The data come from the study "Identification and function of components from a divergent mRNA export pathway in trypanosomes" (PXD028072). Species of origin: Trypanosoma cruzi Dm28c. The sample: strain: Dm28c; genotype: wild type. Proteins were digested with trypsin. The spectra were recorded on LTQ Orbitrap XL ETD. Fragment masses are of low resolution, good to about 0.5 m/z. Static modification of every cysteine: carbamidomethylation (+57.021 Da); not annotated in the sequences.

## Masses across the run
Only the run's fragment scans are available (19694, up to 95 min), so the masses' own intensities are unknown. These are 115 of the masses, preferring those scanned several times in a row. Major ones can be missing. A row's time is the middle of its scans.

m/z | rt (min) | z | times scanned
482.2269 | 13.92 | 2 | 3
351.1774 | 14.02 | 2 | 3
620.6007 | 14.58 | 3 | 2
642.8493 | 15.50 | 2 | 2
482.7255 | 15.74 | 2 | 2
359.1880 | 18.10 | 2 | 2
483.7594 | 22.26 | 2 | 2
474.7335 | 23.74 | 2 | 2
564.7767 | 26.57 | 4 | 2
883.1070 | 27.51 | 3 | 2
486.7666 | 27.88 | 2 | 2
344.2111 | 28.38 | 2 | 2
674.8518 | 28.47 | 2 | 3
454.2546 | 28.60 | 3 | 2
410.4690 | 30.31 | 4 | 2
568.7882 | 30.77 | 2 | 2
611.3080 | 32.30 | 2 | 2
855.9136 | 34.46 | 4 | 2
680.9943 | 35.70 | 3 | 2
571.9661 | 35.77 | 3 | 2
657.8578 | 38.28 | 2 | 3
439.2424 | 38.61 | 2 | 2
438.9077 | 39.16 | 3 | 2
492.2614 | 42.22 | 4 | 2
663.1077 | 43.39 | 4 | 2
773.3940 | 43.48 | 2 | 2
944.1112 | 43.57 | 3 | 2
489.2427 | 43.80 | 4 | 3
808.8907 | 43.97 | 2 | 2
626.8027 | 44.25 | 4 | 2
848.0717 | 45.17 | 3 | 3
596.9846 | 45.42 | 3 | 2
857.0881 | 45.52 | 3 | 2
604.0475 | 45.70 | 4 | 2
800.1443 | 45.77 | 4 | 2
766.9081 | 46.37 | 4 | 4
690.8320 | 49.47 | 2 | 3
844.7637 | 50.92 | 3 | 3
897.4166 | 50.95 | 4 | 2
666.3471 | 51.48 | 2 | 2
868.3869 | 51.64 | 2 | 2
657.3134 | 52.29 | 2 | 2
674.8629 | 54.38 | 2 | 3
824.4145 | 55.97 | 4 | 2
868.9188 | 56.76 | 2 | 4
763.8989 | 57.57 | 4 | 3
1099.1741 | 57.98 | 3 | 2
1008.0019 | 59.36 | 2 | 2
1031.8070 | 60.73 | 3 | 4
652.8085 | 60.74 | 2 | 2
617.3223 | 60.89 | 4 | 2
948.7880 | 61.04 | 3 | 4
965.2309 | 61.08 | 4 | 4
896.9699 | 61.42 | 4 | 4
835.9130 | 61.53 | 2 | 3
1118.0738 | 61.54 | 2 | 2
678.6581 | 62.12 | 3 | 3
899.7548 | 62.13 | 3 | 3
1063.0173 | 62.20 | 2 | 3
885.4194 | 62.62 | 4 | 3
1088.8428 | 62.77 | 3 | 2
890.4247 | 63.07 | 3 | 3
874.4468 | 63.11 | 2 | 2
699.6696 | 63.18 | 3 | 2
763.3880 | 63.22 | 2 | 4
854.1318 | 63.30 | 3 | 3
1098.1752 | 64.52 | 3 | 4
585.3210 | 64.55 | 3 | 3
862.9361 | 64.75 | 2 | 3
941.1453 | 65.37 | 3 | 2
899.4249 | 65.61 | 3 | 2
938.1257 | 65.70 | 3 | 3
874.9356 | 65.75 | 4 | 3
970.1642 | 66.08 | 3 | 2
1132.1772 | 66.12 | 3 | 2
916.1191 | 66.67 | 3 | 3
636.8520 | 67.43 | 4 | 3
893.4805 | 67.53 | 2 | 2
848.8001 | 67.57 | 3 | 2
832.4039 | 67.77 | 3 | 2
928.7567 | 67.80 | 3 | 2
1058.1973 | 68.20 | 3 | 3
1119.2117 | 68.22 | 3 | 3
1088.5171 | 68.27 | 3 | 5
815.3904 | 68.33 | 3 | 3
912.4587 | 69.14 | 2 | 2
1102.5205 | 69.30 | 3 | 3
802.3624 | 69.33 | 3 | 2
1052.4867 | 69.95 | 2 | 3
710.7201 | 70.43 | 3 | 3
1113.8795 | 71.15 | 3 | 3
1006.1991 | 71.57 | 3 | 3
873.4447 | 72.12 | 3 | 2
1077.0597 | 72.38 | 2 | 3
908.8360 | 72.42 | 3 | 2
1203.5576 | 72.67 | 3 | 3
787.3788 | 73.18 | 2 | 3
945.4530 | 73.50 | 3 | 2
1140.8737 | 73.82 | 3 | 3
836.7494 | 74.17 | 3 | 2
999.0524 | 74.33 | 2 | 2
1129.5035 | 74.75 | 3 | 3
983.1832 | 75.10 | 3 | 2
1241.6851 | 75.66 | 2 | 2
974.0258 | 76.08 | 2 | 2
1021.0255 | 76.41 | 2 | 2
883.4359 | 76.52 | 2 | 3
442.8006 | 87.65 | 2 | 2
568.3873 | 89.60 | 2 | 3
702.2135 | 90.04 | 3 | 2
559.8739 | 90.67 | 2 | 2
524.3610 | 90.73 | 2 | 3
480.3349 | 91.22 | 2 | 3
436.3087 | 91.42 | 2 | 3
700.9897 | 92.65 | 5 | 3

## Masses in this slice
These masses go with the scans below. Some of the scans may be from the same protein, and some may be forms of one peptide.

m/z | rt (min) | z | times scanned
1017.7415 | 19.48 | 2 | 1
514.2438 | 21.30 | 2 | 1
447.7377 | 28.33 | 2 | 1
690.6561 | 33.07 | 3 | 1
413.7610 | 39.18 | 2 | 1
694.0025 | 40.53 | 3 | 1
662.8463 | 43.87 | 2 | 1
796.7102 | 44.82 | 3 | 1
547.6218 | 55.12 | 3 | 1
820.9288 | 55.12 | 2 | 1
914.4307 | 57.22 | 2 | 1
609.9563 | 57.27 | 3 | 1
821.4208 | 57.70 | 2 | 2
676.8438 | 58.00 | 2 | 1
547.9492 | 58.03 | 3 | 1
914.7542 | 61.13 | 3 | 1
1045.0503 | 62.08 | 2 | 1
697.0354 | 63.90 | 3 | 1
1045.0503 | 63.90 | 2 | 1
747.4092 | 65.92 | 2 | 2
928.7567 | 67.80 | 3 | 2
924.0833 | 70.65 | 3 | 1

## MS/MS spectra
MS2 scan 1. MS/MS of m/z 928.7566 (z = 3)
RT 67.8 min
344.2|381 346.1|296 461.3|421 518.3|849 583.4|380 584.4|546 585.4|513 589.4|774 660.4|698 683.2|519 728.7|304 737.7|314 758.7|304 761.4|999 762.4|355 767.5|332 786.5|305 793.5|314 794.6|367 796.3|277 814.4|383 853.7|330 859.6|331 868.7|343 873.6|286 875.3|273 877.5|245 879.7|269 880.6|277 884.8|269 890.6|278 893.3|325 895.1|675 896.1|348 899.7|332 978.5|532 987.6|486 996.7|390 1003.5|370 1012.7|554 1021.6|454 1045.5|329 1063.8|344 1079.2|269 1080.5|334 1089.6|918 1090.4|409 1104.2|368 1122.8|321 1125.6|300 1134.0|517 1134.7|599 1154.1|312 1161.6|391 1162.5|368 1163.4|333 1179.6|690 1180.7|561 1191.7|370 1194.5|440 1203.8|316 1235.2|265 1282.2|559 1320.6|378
Peak labels: y5 461.3 | y6 +G 518.3 | y7 +A 589.4 | y8 +A 660.4 | y9 +T 761.4 | y11 +LF 1021.6 | y12 +T 1122.8 | y13 +G 1179.6 | y17^2+ 767.5 | y18^2+ +G 796.3 | y19^2+ +D 853.7 | y22^2+ +GQT 996.7 | y24^2+ +SQ 1104.2 | b11 1194.5 | b20^2+ 1012.7 | b23^2+ +TAA 1134.0 | y10-18 890.6 | b18-18^2+ 873.6 | y9 isotope 762.4 | y13 isotope 1180.7
Candidate: [Acetyl]-SCAGCSQGQTDGPSGLGTLFTAAGGSLGK (fairly confident)

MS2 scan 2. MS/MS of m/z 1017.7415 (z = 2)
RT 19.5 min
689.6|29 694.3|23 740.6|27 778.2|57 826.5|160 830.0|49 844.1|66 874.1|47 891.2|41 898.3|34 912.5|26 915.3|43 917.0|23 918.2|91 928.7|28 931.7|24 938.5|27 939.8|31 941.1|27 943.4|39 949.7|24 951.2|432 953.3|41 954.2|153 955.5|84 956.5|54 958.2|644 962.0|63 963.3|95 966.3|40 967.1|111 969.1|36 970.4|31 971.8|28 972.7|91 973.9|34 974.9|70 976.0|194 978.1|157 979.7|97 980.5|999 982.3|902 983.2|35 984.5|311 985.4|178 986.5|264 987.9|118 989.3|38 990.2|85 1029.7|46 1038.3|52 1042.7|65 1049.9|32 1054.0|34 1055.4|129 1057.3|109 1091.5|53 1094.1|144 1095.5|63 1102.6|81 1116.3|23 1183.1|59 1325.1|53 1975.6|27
Peak labels: no ion series assigned
Candidate: no peptide assigned

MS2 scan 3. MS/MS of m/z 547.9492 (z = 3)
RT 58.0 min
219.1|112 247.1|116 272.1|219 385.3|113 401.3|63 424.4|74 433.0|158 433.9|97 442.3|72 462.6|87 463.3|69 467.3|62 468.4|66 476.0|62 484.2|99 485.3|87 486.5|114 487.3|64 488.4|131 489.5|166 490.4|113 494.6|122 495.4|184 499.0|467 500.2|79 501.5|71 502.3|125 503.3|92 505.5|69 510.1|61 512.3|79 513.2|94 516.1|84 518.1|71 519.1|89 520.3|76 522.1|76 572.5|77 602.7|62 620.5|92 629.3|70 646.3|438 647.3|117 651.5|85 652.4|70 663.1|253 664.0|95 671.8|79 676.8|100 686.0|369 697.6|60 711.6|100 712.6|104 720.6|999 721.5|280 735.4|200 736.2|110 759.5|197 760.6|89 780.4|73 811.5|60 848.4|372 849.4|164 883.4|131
Peak labels: y2 +PR 272.1 | y3 +I 385.3 | y5 +FN 646.3 | y6 +L 759.5 | b10 883.4 | b10^2+ 442.3 | b11^2+ +L 499.0 | b12^2+ +F 572.5 | b14^2+ +NI 686.0 | b13-18^2+ 620.5 | b14-18^2+ 676.8 | y5 isotope 647.3 | y6 isotope 760.6
Candidate: GNQN[Deamidated]GPAATALFNIPR (leaning); or GN[Deamidated]QNGPAATALFNIPR (doubtful)

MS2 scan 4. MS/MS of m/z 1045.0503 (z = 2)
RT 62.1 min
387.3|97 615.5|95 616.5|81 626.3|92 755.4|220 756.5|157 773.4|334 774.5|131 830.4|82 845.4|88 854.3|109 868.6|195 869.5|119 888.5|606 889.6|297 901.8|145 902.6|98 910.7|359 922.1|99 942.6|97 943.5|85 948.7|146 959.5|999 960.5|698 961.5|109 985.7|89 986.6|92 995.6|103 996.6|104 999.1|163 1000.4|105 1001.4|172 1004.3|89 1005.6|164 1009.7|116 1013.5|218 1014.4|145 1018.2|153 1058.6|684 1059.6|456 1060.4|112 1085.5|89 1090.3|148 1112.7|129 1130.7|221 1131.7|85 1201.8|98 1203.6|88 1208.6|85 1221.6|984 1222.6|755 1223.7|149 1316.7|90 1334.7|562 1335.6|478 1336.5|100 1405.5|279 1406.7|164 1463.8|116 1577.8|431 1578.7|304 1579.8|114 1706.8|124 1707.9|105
Peak labels: y3 +LVR 387.3 | y5 +NN 615.5 | y7 +SA 773.4 | y8 +D 888.5 | y9 +A 959.5 | y10 +V 1058.6 | y11 +Y 1221.6 | y12 +L 1334.7 | y15 +DGA 1577.8 | y16 +E 1706.8 | y17^2+ +L 910.7 | y19^2+ +VV 1009.7 | b8 755.4 | b9 +L 868.6 | b11 +YV 1130.7 | b12 +A 1201.8 | b13 +D 1316.7 | y11-18 1203.6 | b10-18 1013.5 | b11-18 1112.7 | y7 isotope 774.5 | b9 isotope 869.5 | y8 isotope 889.6 | y9 isotope 960.5 | b10-18 isotope 1014.4 | y10 isotope 1059.6 | b11 isotope 1131.7 | y11 isotope 1222.6 | y12 isotope 1335.6 | y15 isotope 1578.7 | y16 isotope 1707.9
Candidate: AVVLEDGALYVADSANNLVR (confident)

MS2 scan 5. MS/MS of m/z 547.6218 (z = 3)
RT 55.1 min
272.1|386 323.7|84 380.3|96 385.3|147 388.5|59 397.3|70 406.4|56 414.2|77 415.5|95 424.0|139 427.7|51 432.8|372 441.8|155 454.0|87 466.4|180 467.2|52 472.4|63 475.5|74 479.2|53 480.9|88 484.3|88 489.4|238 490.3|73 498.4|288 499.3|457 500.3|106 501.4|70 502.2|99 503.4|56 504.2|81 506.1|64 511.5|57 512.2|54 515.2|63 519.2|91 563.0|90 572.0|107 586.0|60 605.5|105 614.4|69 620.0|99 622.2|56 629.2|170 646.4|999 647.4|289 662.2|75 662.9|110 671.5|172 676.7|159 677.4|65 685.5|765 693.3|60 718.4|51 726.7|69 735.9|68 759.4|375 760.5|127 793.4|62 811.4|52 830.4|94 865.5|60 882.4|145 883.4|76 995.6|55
Peak labels: y2 +PR 272.1 | y3 +I 385.3 | y4 +N 499.3 | y5 +F 646.4 | y5^2+ 323.7 | y6 +L 759.4 | y6^2+ 380.3 | y7 +A 830.4 | y8^2+ +T 466.4 | y9^2+ +A 502.2 | y11^2+ +PA 586.0 | y12^2+ +G 614.4 | y13^2+ +N 671.5 | b4 414.2 | b9 811.4 | b10 +A 882.4 | b10^2+ 441.8 | b11 +L 995.6 | b11^2+ 498.4 | b12^2+ +F 572.0 | b14^2+ +NI 685.5 | y12-18^2+ 605.5 | b7-17 622.2 | b8-17 693.3 | b10-18^2+ 432.8 | b11-18^2+ 489.4 | b12-18^2+ 563.0 | b13-18^2+ 620.0 | y4 isotope 500.3 | y5 isotope 647.4 | y6 isotope 760.5 | b10 isotope 883.4
Candidate: GNQNGPAATALFNIPR (confident)

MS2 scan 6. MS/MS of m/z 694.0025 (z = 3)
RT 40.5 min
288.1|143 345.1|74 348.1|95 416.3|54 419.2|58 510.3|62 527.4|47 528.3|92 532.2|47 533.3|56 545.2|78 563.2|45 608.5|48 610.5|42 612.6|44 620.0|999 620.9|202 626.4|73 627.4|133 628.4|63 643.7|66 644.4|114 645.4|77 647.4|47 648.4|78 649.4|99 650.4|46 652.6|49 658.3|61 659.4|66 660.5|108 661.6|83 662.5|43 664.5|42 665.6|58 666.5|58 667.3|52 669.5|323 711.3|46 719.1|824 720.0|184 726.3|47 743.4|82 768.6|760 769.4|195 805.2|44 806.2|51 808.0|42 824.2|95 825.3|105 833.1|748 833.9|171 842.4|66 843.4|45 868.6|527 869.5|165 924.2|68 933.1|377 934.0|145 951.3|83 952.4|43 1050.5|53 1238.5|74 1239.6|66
Peak labels: y2 +LR 288.1 | y4 +ED 532.2 | y5 +D 647.4 | y11 1238.5 | y11^2+ 620.0 | y12^2+ +V 669.5 | y13^2+ +V 719.1 | y14^2+ +V 768.6 | y15^2+ +E 833.1 | y16^2+ +A 868.6 | y17^2+ +E 933.1 | b3 +TNE 345.1 | b4 +A 416.3 | b5 +E 545.2 | b6 +V 644.4 | b7 +V 743.4 | b8 +V 842.4 | y15-18^2+ 824.2 | b5-18 527.4 | b5-17 528.3 | b6-18 626.4 | b6-17 627.4 | b7-17 726.3 | b8-17 825.3 | y18^3+ or y12-18^2+ 660.5 | b6-17 isotope 628.4 | b8 isotope 843.4 | y11 isotope 1239.6
Candidate: TNEAEVVVPQAHSADEDLR (confident)

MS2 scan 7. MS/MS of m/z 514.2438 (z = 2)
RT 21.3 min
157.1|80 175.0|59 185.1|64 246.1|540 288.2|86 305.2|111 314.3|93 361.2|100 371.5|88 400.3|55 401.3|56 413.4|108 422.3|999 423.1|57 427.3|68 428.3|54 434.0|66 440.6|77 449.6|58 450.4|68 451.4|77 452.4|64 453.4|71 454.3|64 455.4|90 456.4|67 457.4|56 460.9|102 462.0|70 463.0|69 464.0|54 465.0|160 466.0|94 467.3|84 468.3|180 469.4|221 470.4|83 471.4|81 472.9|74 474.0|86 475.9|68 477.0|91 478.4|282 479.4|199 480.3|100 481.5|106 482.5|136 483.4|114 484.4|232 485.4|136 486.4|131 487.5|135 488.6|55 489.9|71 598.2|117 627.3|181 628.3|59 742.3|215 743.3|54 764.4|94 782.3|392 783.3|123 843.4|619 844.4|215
Peak labels: y1 +R 175.0 | y2 +A 246.1 | y3 +D 361.2 | y5 +EH 627.3 | y5^2+ 314.3 | y6 +D 742.3 | y7 +T 843.4 | y7^2+ 422.3 | b2 +AI 185.1 | b4 +TD 401.3 | b7 +EHD 782.3 | b7-18 764.4 | a2 or y1-18 157.1 | y5 isotope 628.3 | y6 isotope 743.3 | b7 isotope 783.3 | y7 isotope 844.4
Candidate: AITDEHDAR (confident)

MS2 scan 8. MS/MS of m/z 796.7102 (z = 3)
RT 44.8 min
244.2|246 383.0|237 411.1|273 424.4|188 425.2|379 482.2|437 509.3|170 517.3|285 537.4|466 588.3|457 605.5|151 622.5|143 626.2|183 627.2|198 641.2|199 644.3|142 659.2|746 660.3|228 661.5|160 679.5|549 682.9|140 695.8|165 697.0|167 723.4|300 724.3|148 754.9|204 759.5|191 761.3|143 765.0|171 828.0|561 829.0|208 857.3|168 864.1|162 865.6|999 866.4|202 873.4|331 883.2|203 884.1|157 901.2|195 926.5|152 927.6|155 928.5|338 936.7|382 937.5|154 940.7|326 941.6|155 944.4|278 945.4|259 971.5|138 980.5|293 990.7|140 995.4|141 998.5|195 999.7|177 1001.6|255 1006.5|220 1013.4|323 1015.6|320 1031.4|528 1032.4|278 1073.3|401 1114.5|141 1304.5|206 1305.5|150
Peak labels: y2 +PK 244.2 | y5 +SAD 517.3 | y6 +A 588.3 | y7 +A 659.2 | y14^2+ 679.5 | b7 644.3 | b9 +ND 873.4 | b10 +A 944.4 | b11 +S 1031.4 | b18^2+ 865.6 | b19^2+ +A 901.2 | b20^2+ +A 936.7 | b22^2+ +SA 1015.6 | b23^2+ +D 1073.3 | b10-18 926.5 | b11-18 1013.4 | b20-18^2+ 927.6 | b22-18^2+ 1006.5 | y7 isotope 660.3 | b11 isotope 1032.4
Candidate: AAEGTTLNDASPSTADNLAASADPK (fairly confident)

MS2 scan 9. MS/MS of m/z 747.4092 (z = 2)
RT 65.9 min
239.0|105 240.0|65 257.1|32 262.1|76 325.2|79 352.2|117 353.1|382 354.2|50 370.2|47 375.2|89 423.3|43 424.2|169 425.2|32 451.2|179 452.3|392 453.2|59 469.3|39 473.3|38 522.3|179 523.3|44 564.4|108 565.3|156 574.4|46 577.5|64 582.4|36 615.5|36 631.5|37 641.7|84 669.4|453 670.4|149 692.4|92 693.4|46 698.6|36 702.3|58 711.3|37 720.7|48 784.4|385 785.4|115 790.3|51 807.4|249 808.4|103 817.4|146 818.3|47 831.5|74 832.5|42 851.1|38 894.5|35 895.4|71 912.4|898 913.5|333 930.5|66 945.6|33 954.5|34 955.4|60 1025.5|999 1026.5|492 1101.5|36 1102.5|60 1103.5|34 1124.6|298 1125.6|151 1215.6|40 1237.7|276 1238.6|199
Peak labels: y2 +SR 262.1 | y3 +I 375.2 | y4 +F 522.3 | y5 +F 669.4 | y6 +D 784.4 | y7 +Q 912.4 | y8 +I 1025.5 | y9 +V 1124.6 | y10 +L 1237.7 | b2 +QQ 257.1 | b3 +L 370.2 | b4 +V 469.3 | b5 +I 582.4 | y7-18 894.5 | y7-17 895.4 | b2-18 239.0 | b3-18 352.2 | b3-17 353.1 | b4-18 451.2 | b4-17 452.3 | b5-18 564.4 | b5-17 565.3 | b6-18 692.4 | b7-18 807.4 | b8-18 954.5 | b8-17 955.4 | b9-18 1101.5 | b9-17 1102.5 | b10-17 1215.6 | b3-17 isotope 354.2 | b4-17 isotope 453.2 | y4 isotope 523.3 | y5 isotope 670.4 | y6 isotope 785.4 | y7 isotope 913.5 | y8 isotope 1026.5 | b9-17 isotope 1103.5 | y9 isotope 1125.6 | y10 isotope 1238.6
Candidate: QQLVIQDFFISR (confident)

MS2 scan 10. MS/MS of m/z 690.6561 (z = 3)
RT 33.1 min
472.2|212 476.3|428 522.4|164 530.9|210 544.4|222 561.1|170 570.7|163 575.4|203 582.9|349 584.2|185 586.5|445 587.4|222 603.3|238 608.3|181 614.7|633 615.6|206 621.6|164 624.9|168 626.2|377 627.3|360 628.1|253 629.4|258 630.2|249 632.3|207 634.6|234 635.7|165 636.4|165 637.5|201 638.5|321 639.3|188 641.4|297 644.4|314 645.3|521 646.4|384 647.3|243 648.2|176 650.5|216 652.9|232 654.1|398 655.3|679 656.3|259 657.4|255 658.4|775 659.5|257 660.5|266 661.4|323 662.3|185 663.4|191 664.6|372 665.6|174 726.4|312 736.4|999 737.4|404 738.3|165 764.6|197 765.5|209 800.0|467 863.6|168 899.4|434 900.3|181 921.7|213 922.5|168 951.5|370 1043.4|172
Peak labels: y7 736.4 | y8 +Y 899.4 | y10^2+ +HQ 582.9 | y14^2+ 800.0 | y16^2+ +DK 921.7 | y16^3+ 614.7 | b4 472.2 | b9 1043.4 | b9^2+ 522.4 | b10^2+ +Q 586.5 | y13^2+ or b14-18^2+ 764.6 | y7 isotope 737.4 | y8 isotope 900.3
Candidate: LDDKAYAEHQYPGGTYNK (confident)

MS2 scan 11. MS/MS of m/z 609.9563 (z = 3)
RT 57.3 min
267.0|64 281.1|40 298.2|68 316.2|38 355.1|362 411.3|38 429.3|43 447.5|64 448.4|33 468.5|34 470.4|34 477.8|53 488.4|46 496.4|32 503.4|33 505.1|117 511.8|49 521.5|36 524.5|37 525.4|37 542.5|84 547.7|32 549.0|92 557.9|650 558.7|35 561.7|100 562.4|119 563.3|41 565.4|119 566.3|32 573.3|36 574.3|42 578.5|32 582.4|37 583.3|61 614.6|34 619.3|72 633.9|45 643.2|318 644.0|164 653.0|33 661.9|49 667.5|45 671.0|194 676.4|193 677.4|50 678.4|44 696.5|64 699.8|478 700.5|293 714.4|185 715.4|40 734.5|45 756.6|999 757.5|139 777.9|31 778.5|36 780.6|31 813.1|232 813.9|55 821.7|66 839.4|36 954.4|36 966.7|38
Peak labels: y6 562.4 | y7 +G 619.3 | y8 +G 676.4 | y9 +Y 839.4 | y10 +D 954.4 | y10^2+ 477.8 | y11^2+ +C 557.9 | y13^2+ +LL 671.0 | b7 714.4 | y11-18^2+ 549.0 | b6-18 583.3 | y6 isotope 563.3 | y8 isotope 677.4 | b7 isotope 715.4
Candidate: DASTLLLCDYGGGGSSVR (confident)

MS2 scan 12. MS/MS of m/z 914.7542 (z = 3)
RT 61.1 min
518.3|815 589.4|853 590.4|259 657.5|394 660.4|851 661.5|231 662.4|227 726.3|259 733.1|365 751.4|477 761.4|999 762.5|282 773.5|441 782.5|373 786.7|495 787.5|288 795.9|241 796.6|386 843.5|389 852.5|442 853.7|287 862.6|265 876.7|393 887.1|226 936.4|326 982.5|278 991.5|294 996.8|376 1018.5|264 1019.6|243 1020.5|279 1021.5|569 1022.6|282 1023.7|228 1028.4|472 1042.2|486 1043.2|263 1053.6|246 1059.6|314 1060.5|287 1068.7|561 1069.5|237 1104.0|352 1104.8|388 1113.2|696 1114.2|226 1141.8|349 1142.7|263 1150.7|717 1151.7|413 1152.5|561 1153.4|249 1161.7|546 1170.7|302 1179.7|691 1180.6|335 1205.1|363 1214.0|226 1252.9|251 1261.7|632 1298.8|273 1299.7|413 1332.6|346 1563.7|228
Compared with scan 1, the neutral mass is about 42.01 Da lighter. The peaks in common include scan 1's y6, y7, y8, y9, y11, y13, y18^2+ and y22^2+. Moved by the same mass, divided by the ion's charge: that scan's b11 to 1152.5, b20^2+ to 991.5, b23^2+ to 1113.2.
Peak labels: y6 518.3 | y7 +A 589.4 | y8 +A 660.4 | y9 +T 761.4 | y11 +LF 1021.5 | y13 +GT 1179.7 | y18^2+ 795.9 | y22^2+ 996.8 | b7 751.4 | b9 +GQ 936.4 | b11 +TD 1152.5 | b16 1563.7 | b16^2+ 782.5 | b20^2+ 991.5 | b21^2+ +T 1042.2 | b23^2+ +AA 1113.2 | b24^2+ +G 1141.8 | b26^2+ +GS 1214.0 | b28^2+ +LG 1298.8 | b16-18^2+ 773.5 | b18-18^2+ 852.5 | b20-18^2+ 982.5 | b22-18^2+ 1068.7 | y24^2+ or b23-18^2+ 1104.0 | y7 isotope 590.4 | y8 isotope 661.5 | y9 isotope 762.5 | y11 isotope 1022.6 | b11 isotope 1153.4 | y13 isotope 1180.6
Candidate: SCAGCSQGQTDGPSGLGTLFTAAGGSLGK (fairly confident)

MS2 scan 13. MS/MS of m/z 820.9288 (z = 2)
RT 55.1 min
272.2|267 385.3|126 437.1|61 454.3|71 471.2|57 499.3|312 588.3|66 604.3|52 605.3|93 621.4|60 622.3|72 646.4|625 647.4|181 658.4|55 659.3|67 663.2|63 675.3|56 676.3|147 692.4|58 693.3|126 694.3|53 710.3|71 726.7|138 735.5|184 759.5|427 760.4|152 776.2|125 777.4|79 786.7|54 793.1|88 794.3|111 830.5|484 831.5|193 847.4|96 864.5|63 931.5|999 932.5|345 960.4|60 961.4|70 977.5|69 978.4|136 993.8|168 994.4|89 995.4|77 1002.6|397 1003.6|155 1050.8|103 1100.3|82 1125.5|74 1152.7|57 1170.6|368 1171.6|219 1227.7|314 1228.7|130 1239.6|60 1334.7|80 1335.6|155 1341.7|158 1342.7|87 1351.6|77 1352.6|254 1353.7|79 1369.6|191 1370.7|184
Same neutral mass as scan 5, in a different charge state and at about the same time. The peaks in common include scan 5's b11, y3, y4, y5, y6 and y7.
Peak labels: y3 +IPR 385.3 | y4 +N 499.3 | y5 +F 646.4 | y6 +L 759.5 | y7 +A 830.5 | y8 +T 931.5 | y9 +A 1002.6 | y11 +PA 1170.6 | y12 +G 1227.7 | y13 +N 1341.7 | y14^2+ +Q 735.5 | b5 471.2 | b8 +PAA 710.3 | b11 +TAL 995.4 | b14 +FNI 1369.6 | y11-18 1152.7 | y12-18^2+ 605.3 | b5-17 454.3 | b7-18 621.4 | b7-17 622.3 | b8-18 692.4 | b8-17 693.3 | b9-17 794.3 | b10-18 864.5 | b11-18 977.5 | b11-17 978.4 | b12-17 1125.5 | b13-17 1239.6 | b14-18 1351.6 | b14-17 1352.6 | y2 or a3 272.2 | y5 isotope 647.4 | b8-17 isotope 694.3 | y6 isotope 760.4 | y7 isotope 831.5 | y8 isotope 932.5 | y9 isotope 1003.6 | y11 isotope 1171.6 | y12 isotope 1228.7 | y13 isotope 1342.7 | b14-17 isotope 1353.7 | b14 isotope 1370.7
Candidate: GNQNGPAATALFNIPR (confident)

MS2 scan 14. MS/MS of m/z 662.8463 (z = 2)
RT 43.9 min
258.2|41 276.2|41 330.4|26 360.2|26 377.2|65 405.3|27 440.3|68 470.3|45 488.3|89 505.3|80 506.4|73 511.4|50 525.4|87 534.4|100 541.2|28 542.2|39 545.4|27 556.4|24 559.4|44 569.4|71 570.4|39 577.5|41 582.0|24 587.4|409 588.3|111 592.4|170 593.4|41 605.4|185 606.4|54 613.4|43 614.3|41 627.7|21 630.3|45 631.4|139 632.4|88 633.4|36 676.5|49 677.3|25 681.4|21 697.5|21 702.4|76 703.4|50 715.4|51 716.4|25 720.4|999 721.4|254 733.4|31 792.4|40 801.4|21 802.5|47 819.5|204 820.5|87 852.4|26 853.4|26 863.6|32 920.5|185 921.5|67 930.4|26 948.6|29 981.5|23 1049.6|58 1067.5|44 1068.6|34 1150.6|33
Peak labels: y2 +TR 276.2 | y4 +QT 505.3 | y5 +S 592.4 | y7 +AG 720.4 | y8 +V 819.5 | y9 +T 920.5 | y10^2+ +F 534.4 | b4 405.3 | b5 +T 506.4 | b6 +V 605.4 | b7 +A 676.5 | b8 +G 733.4 | b9 +S 820.5 | b10 +Q 948.6 | b12 +TT 1150.6 | y3-17 360.2 | y6-18 631.4 | y7-18 702.4 | y8-18 801.4 | y10-18^2+ 525.4 | b5-18 488.3 | b6-18 587.4 | b8-18 715.4 | b6-18 isotope 588.3 | y5 isotope 593.4 | b6 isotope 606.4 | b7 isotope 677.3 | b8-18 isotope 716.4 | y7 isotope 721.4 | y9 isotope 921.5
Candidate: SGIFTVAGSQTTR (confident)

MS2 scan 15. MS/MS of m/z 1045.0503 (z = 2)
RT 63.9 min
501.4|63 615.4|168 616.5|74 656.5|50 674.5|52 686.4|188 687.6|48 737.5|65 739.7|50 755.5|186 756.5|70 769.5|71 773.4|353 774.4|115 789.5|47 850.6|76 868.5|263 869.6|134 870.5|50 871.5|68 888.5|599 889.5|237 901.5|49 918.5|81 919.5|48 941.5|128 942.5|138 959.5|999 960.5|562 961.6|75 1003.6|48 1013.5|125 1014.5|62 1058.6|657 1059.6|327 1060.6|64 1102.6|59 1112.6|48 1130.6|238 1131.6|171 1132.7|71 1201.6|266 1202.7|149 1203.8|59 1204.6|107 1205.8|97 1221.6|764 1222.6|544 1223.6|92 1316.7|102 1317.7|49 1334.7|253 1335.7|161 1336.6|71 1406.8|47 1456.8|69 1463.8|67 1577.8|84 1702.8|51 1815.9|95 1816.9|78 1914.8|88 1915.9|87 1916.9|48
The same precursor as scan 4, but 2 min later. Shared peaks include that scan's y5, y7, y8, y9, y10, y11, y12 and y15.
Peak labels: y4 501.4 | y5 +N 615.4 | y6 +A 686.4 | y7 +S 773.4 | y8 +D 888.5 | y9 +A 959.5 | y10 +V 1058.6 | y11 +Y 1221.6 | y12 +L 1334.7 | y15 +DGA 1577.8 | y15^2+ 789.5 | b9 868.5 | b11 +YV 1130.6 | b12 +A 1201.6 | b13 +D 1316.7 | b17 1702.8 | b18 +L 1815.9 | y8-17 871.5 | y9-18 941.5 | y9-17 942.5 | y11-17 1204.6 | y17-18^2+ 901.5 | b8-18 737.5 | b9-18 850.6 | b10-18 1013.5 | b11-18 1112.6 | b15-18 1456.8 | a10 1003.6 | a11 1102.6 | b8 or y7-18 755.5 | y5 isotope 616.5 | y6 isotope 687.6 | y7 isotope 774.4 | b9 isotope 869.6 | y8 isotope 889.5 | y9 isotope 960.5 | y10 isotope 1059.6 | b11 isotope 1131.6 | b12 isotope 1202.7 | y11-17 isotope 1205.8 | y11 isotope 1222.6 | y12 isotope 1335.7 | b18 isotope 1816.9
Candidate: AVVLEDGALYVADSANNLVR (confident)

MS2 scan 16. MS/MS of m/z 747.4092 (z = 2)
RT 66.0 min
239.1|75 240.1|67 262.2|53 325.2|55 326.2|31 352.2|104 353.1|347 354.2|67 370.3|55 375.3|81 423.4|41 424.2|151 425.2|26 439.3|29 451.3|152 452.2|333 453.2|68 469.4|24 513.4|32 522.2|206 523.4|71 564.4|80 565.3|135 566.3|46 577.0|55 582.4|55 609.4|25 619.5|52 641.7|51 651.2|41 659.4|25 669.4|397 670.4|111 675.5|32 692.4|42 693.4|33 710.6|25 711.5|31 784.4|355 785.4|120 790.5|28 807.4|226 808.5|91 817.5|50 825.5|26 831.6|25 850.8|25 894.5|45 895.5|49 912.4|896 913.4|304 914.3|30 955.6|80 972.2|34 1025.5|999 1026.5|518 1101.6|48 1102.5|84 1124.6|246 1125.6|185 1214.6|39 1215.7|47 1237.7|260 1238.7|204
The same precursor as scan 9 and at about the same time. Recurring here: scan 9's y3, y4, y5, y6, y7, y8, y9 and y10.
Peak labels: y2 +SR 262.2 | y3 +I 375.3 | y4 +F 522.2 | y5 +F 669.4 | y6 +D 784.4 | y7 +Q 912.4 | y8 +I 1025.5 | y8^2+ 513.4 | y9 +V 1124.6 | y10 +L 1237.7 | y10^2+ 619.5 | b3 +QQL 370.3 | b4 +V 469.4 | b5 +I 582.4 | b7 +QD 825.5 | y7-18 894.5 | y7-17 895.5 | b2-18 239.1 | b3-18 352.2 | b3-17 353.1 | b4-18 451.3 | b4-17 452.2 | b5-18 564.4 | b5-17 565.3 | b6-18 692.4 | b7-18 807.4 | b8-17 955.6 | b9-18 1101.6 | b9-17 1102.5 | b10-18 1214.6 | b10-17 1215.7 | b3-17 isotope 354.2 | b4-17 isotope 453.2 | y4 isotope 523.4 | b5-17 isotope 566.3 | y5 isotope 670.4 | y6 isotope 785.4 | b7-18 isotope 808.5 | y7 isotope 913.4 | y8 isotope 1026.5 | y9 isotope 1125.6 | y10 isotope 1238.7
Candidate: QQLVIQDFFISR (confident)

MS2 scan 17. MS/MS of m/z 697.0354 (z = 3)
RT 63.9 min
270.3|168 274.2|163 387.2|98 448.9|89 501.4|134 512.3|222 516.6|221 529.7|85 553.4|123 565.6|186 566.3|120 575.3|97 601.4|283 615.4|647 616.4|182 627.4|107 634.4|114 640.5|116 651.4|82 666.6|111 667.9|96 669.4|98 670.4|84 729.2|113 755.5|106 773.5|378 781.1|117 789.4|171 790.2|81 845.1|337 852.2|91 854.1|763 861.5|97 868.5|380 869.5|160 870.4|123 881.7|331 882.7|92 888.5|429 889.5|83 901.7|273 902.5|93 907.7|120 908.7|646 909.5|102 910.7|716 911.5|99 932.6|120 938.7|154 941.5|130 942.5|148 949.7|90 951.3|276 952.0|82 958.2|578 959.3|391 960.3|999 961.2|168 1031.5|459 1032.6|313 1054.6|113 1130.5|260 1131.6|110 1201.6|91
Same neutral mass as scan 4, in a different charge state, but 2 min later. Shared peaks include scan 4's b9, b12, y5, y7, y8 and y17^2+.
Peak labels: y2 +VR 274.2 | y4 +NL 501.4 | y5 +N 615.4 | y7 +SA 773.5 | y8 +D 888.5 | y10^2+ +VA 529.7 | y12^2+ +LY 667.9 | y15^2+ +DGA 789.4 | y16^2+ +E 854.1 | y17^2+ +L 910.7 | y18^2+ +V 960.3 | b3 +AVV 270.3 | b5 +LE 512.3 | b6 +D 627.4 | b9 +GAL 868.5 | b10 +Y 1031.5 | b10^2+ 516.6 | b12 +VA 1201.6 | b12^2+ 601.4 | b17^2+ 852.2 | b18^2+ +L 908.7 | b19^2+ +V 958.2 | y9-18 941.5 | y3 or y7^2+ 387.2 | b8 or y7-18 755.5 | y5 isotope 616.4 | b9 isotope 869.5 | y8 isotope 889.5 | b10 isotope 1032.6
Candidate: AVVLEDGALYVADSANNLVR (confident)

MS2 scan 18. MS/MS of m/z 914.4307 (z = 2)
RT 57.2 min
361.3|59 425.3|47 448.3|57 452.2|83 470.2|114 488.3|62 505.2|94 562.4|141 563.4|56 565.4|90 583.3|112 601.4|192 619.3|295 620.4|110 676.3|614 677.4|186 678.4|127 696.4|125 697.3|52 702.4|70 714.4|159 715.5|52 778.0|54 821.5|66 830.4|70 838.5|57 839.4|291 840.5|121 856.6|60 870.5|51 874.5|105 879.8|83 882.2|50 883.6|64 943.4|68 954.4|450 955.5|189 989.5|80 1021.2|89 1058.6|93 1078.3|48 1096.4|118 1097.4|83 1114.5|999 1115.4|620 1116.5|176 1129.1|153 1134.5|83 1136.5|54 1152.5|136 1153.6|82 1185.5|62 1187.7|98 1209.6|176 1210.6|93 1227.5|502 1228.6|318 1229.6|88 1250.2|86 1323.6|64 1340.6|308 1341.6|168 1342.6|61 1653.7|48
The same neutral mass as scan 11, at another charge and at about the same time. Shared peaks include scan 11's b7, y6, y7, y8, y9 and y10.
Peak labels: y3 +SVR 361.3 | y4 +S 448.3 | y5 +G 505.2 | y6 +G 562.4 | y7 +G 619.3 | y8 +G 676.3 | y9 +Y 839.4 | y10 +D 954.4 | y11 +C 1114.5 | y12 +L 1227.5 | y13 +L 1340.6 | y15^2+ +TL 778.0 | b6 601.4 | b7 +L 714.4 | b8 +C 874.5 | b9 +D 989.5 | b10 +Y 1152.5 | b11 +G 1209.6 | b17 1653.7 | y11-18 1096.4 | b5-18 470.2 | b6-18 583.3 | b7-18 696.4 | b10-18 1134.5 | y6 isotope 563.4 | y7 isotope 620.4 | y8 isotope 677.4 | b7-18 isotope 697.3 | b7 isotope 715.5 | y9 isotope 840.5 | y10 isotope 955.5 | y11 isotope 1115.4 | b10 isotope 1153.6 | y12 isotope 1228.6 | y13 isotope 1341.6
Candidate: DASTLLLCDYGGGGSSVR (confident)

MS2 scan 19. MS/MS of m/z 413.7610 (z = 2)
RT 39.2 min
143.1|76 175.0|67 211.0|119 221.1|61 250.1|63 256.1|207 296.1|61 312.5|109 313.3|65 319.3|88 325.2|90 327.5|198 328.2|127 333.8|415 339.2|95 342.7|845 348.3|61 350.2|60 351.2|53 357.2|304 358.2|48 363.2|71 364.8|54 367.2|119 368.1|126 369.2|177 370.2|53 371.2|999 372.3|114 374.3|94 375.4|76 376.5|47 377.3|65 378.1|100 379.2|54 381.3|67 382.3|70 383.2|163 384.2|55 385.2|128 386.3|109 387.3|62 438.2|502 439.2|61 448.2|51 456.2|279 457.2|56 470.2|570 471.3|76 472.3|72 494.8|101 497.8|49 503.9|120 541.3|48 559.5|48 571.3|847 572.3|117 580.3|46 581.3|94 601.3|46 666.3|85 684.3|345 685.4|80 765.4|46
Peak labels: y1 +R 175.0 | y3 +PV 371.2 | y4 +V 470.2 | y5 +T 571.3 | y6 +L 684.3 | y6^2+ 342.7 | y7^2+ +A 378.1 | b2 +AA 143.1 | b3 +L 256.1 | b4 +T 357.2 | b5 +V 456.2 | b4-18 339.2 | b5-18 438.2 | b4 isotope 358.2 | y3 isotope 372.3 | b5-18 isotope 439.2 | b5 isotope 457.2 | y4 isotope 471.3 | y5 isotope 572.3 | y6 isotope 685.4
Candidate: AALTVPVR (confident)

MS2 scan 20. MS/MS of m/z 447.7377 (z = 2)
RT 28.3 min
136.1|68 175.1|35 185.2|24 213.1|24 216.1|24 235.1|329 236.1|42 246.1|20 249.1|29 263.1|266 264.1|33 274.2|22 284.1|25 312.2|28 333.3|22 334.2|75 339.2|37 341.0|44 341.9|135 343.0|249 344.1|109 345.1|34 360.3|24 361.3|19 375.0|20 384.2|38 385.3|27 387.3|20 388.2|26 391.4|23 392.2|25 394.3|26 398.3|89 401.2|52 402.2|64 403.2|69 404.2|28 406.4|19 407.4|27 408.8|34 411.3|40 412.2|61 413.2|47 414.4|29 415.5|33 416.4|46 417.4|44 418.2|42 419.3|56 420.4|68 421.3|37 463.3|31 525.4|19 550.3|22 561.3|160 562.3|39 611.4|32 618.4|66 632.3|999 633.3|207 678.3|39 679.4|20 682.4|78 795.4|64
Peak labels: y1 +R 175.1 | y2 +V 274.2 | y5 +ESA 561.3 | y6 +A 632.3 | y7 +Y 795.4 | y7^2+ 398.3 | b2 +VY 263.1 | b3 +A 334.2 | b4 +E 463.3 | b5 +S 550.3 | a2 235.1 | immonium Y 136.1 | y5 isotope 562.3 | y6 isotope 633.3
Candidate: VYAESAVR (confident)

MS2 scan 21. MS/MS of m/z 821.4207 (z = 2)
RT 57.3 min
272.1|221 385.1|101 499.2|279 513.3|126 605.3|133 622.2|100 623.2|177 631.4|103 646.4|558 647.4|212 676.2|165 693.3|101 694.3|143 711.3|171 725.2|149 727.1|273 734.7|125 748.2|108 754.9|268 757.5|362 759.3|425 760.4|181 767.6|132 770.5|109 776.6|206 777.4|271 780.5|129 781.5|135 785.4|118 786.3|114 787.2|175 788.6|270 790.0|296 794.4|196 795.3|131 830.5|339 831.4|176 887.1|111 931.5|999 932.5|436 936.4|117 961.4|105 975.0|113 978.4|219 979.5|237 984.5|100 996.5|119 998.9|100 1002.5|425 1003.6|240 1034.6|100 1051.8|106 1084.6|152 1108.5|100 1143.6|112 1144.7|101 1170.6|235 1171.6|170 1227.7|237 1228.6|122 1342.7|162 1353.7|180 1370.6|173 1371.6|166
Relative to scan 5, the neutral mass is about 0.98 Da heavier. Shared peaks include scan 5's y3, y4, y5, y6 and y7.
Peak labels: y3 +IPR 385.1 | y4 +N 499.2 | y5 +F 646.4 | y6 +L 759.3 | y7 +A 830.5 | y8 +T 931.5 | y9 +A 1002.5 | y11 +PA 1170.6 | y12 +G 1227.7 | y13 +N[Deamidated] 1342.7 | b8 711.3 | b11 +TAL 996.5 | b12 +F 1143.6 | b14 +NI 1370.6 | y9-18 984.5 | b7-18 622.2 | b7-17 623.2 | b8-18 693.3 | b8-17 694.3 | b11-18 978.4 | b14-17 1353.7 | a3 or y2 272.1 | y5 isotope 647.4 | y6 isotope 760.4 | y7 isotope 831.4 | y8 isotope 932.5 | y9 isotope 1003.6 | b12 isotope 1144.7 | y11 isotope 1171.6 | y12 isotope 1228.6 | b14 isotope 1371.6
Candidate: GNQN[Deamidated]GPAATALFNIPR (fairly confident)

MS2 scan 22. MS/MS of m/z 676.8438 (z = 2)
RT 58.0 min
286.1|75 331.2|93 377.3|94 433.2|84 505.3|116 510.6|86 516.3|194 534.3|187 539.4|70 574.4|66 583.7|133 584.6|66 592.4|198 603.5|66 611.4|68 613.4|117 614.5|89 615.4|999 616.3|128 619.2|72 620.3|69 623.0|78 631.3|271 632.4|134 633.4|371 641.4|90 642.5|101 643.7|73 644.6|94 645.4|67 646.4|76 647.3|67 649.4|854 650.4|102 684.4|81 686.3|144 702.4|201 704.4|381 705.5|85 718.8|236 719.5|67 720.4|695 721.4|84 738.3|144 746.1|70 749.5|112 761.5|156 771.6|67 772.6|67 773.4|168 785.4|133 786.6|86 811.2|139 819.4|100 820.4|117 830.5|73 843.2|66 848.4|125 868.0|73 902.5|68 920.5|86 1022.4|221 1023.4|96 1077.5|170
Against scan 14, the neutral mass is about 27.99 Da heavier. Recurring here: scan 14's y4, y5, y7, y8 and y9. Shifted by that mass: scan 14's b4 to 433.2, b5 to 534.3, b6 to 633.4, b7 to 704.4, b8 to 761.5.
Peak labels: y3 +TTR 377.3 | y4 +Q 505.3 | y5 +S 592.4 | y6 +G 649.4 | y7 +A 720.4 | y8 +V 819.4 | y9 +T 920.5 | b3 +[Formyl]-SGI 286.1 | b4 +F 433.2 | b5 +T 534.3 | b6 +V 633.4 | b7 +A 704.4 | b8 +G 761.5 | b9 +S 848.4 | b11 +QT 1077.5 | y5-18 574.4 | y6-18 631.3 | y7-18 702.4 | y9-18 902.5 | b5-18 516.3 | b6-18 615.4 | b9-18 830.5 | a9 820.4 | b6-18 isotope 616.3 | y6-18 isotope 632.4 | y6 isotope 650.4 | b7 isotope 705.5 | y7 isotope 721.4
Candidate: [Formyl]-SGIFTVAGSQTTR (fairly confident); or S[Formyl]GIFTVAGSQTTR (doubtful)

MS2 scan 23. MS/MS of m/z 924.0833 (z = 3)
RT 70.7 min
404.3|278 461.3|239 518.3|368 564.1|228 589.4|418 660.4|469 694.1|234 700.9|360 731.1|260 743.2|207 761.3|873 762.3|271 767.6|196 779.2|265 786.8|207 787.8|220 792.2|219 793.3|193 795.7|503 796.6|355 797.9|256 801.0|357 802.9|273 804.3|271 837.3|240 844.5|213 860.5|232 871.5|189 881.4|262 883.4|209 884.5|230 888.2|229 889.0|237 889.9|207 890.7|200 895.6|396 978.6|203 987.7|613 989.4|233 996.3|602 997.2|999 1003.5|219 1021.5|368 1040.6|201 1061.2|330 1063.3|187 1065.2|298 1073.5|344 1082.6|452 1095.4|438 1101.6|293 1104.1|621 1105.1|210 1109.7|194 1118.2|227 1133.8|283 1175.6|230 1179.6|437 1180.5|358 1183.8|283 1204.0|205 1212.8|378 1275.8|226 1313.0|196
Against scan 12, the neutral mass is about 27.99 Da heavier. The peaks in common include that scan's y6, y7, y8, y9, y11 and y13. Shifted by that mass, divided by the ion's charge: that scan's b7 to 779.2, b28^2+ to 1313.0.
Peak labels: y4 404.3 | y5 +G 461.3 | y6 +G 518.3 | y7 +A 589.4 | y8 +A 660.4 | y9 +T 761.3 | y11 +LF 1021.5 | y13 +GT 1179.6 | y17^2+ 767.6 | y24^2+ 1104.1 | y26^2+ +GC 1212.8 | b5 564.1 | b7 +SQ 779.2 | b10 +GQT 1065.2 | b28^2+ 1313.0 | y11-18 1003.5 | y19-18^2+ 844.5 | b22-18^2+ 1082.6 | b23-18^2+ 1118.2 | y22^2+ or b20-18^2+ 996.3 | y9 isotope 762.3 | y13 isotope 1180.5
Candidate: [Formyl]-SCAGCSQGQTDGPSGLGTLFTAAGGSLGK (tentative); or S[Formyl]CAGCSQGQTDGPSGLGTLFTAAGGSLGK (doubtful); or SCAGCS[Formyl]QGQTDGPSGLGTLFTAAGGSLGK (doubtful)

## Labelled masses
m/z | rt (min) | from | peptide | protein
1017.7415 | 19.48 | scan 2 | unknown | -
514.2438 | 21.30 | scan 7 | AITDEHDAR | Uncharacterized protein (V5BS76)
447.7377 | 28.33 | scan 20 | VYAESAVR | Uncharacterized protein (V5BS76)
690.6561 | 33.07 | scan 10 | LDDKAYAEHQYPGGTYNK | Uncharacterized protein (V5BS76)
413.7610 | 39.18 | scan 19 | AALTVPVR | Uncharacterized protein (V5BS76)
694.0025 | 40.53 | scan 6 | TNEAEVVVPQAHSADEDLR | Uncharacterized protein (V5BS76)
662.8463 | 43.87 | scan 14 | SGIFTVAGSQTTR | Flagellum-adhesion glycoprotein (V5BP43)
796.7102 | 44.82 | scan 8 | AAEGTTLNDASPSTADNLAASADPK | Uncharacterized protein (V5BS76)
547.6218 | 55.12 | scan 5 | GNQNGPAATALFNIPR | Flagellum-adhesion glycoprotein (V5BP43)
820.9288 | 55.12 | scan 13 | GNQNGPAATALFNIPR | Flagellum-adhesion glycoprotein (V5BP43)
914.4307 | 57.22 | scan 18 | DASTLLLCDYGGGGSSVR | Flagellum-adhesion glycoprotein (V5BP43)
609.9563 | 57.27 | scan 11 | DASTLLLCDYGGGGSSVR | Flagellum-adhesion glycoprotein (V5BP43)
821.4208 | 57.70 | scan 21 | GNQN[Deamidated]GPAATALFNIPR | Flagellum-adhesion glycoprotein (V5BP43)
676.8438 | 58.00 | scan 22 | [Formyl]-SGIFTVAGSQTTR (site uncertain) | Flagellum-adhesion glycoprotein (V5BP43)
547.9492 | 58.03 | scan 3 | GNQN[Deamidated]GPAATALFNIPR (site uncertain) | Flagellum-adhesion glycoprotein (V5BP43)
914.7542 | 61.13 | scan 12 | SCAGCSQGQTDGPSGLGTLFTAAGGSLGK | Flagellum-adhesion glycoprotein (V5BP43)
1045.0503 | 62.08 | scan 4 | AVVLEDGALYVADSANNLVR | Flagellum-adhesion glycoprotein (V5BP43)
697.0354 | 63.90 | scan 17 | AVVLEDGALYVADSANNLVR | Flagellum-adhesion glycoprotein (V5BP43)
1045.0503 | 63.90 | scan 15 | AVVLEDGALYVADSANNLVR | Flagellum-adhesion glycoprotein (V5BP43)
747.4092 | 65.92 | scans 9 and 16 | QQLVIQDFFISR | Flagellum-adhesion glycoprotein (V5BP43)
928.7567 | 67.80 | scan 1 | [Acetyl]-SCAGCSQGQTDGPSGLGTLFTAAGGSLGK | Flagellum-adhesion glycoprotein (V5BP43)
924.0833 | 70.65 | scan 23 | [Formyl]-SCAGCSQGQTDGPSGLGTLFTAAGGSLGK (site uncertain) | Flagellum-adhesion glycoprotein (V5BP43)

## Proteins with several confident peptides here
- Scans 1, 3, 4, 5, 9, 11, 12, 13, 14, 15, 16, 17, 18, 21, 22 and 23: 6 peptides of Flagellum-adhesion glycoprotein (TCDM_03244, V5BP43). These scans cover residues 39-97 and 102-150 of its 578 residues.
- Scans 6, 7, 8, 10, 19 and 20: 6 peptides of Uncharacterized protein (TCDM_00466, V5BS76). These scans cover residues 81-88, 148-166, 174-182, 289-306, 314-338 and 400-407 of its 422 residues.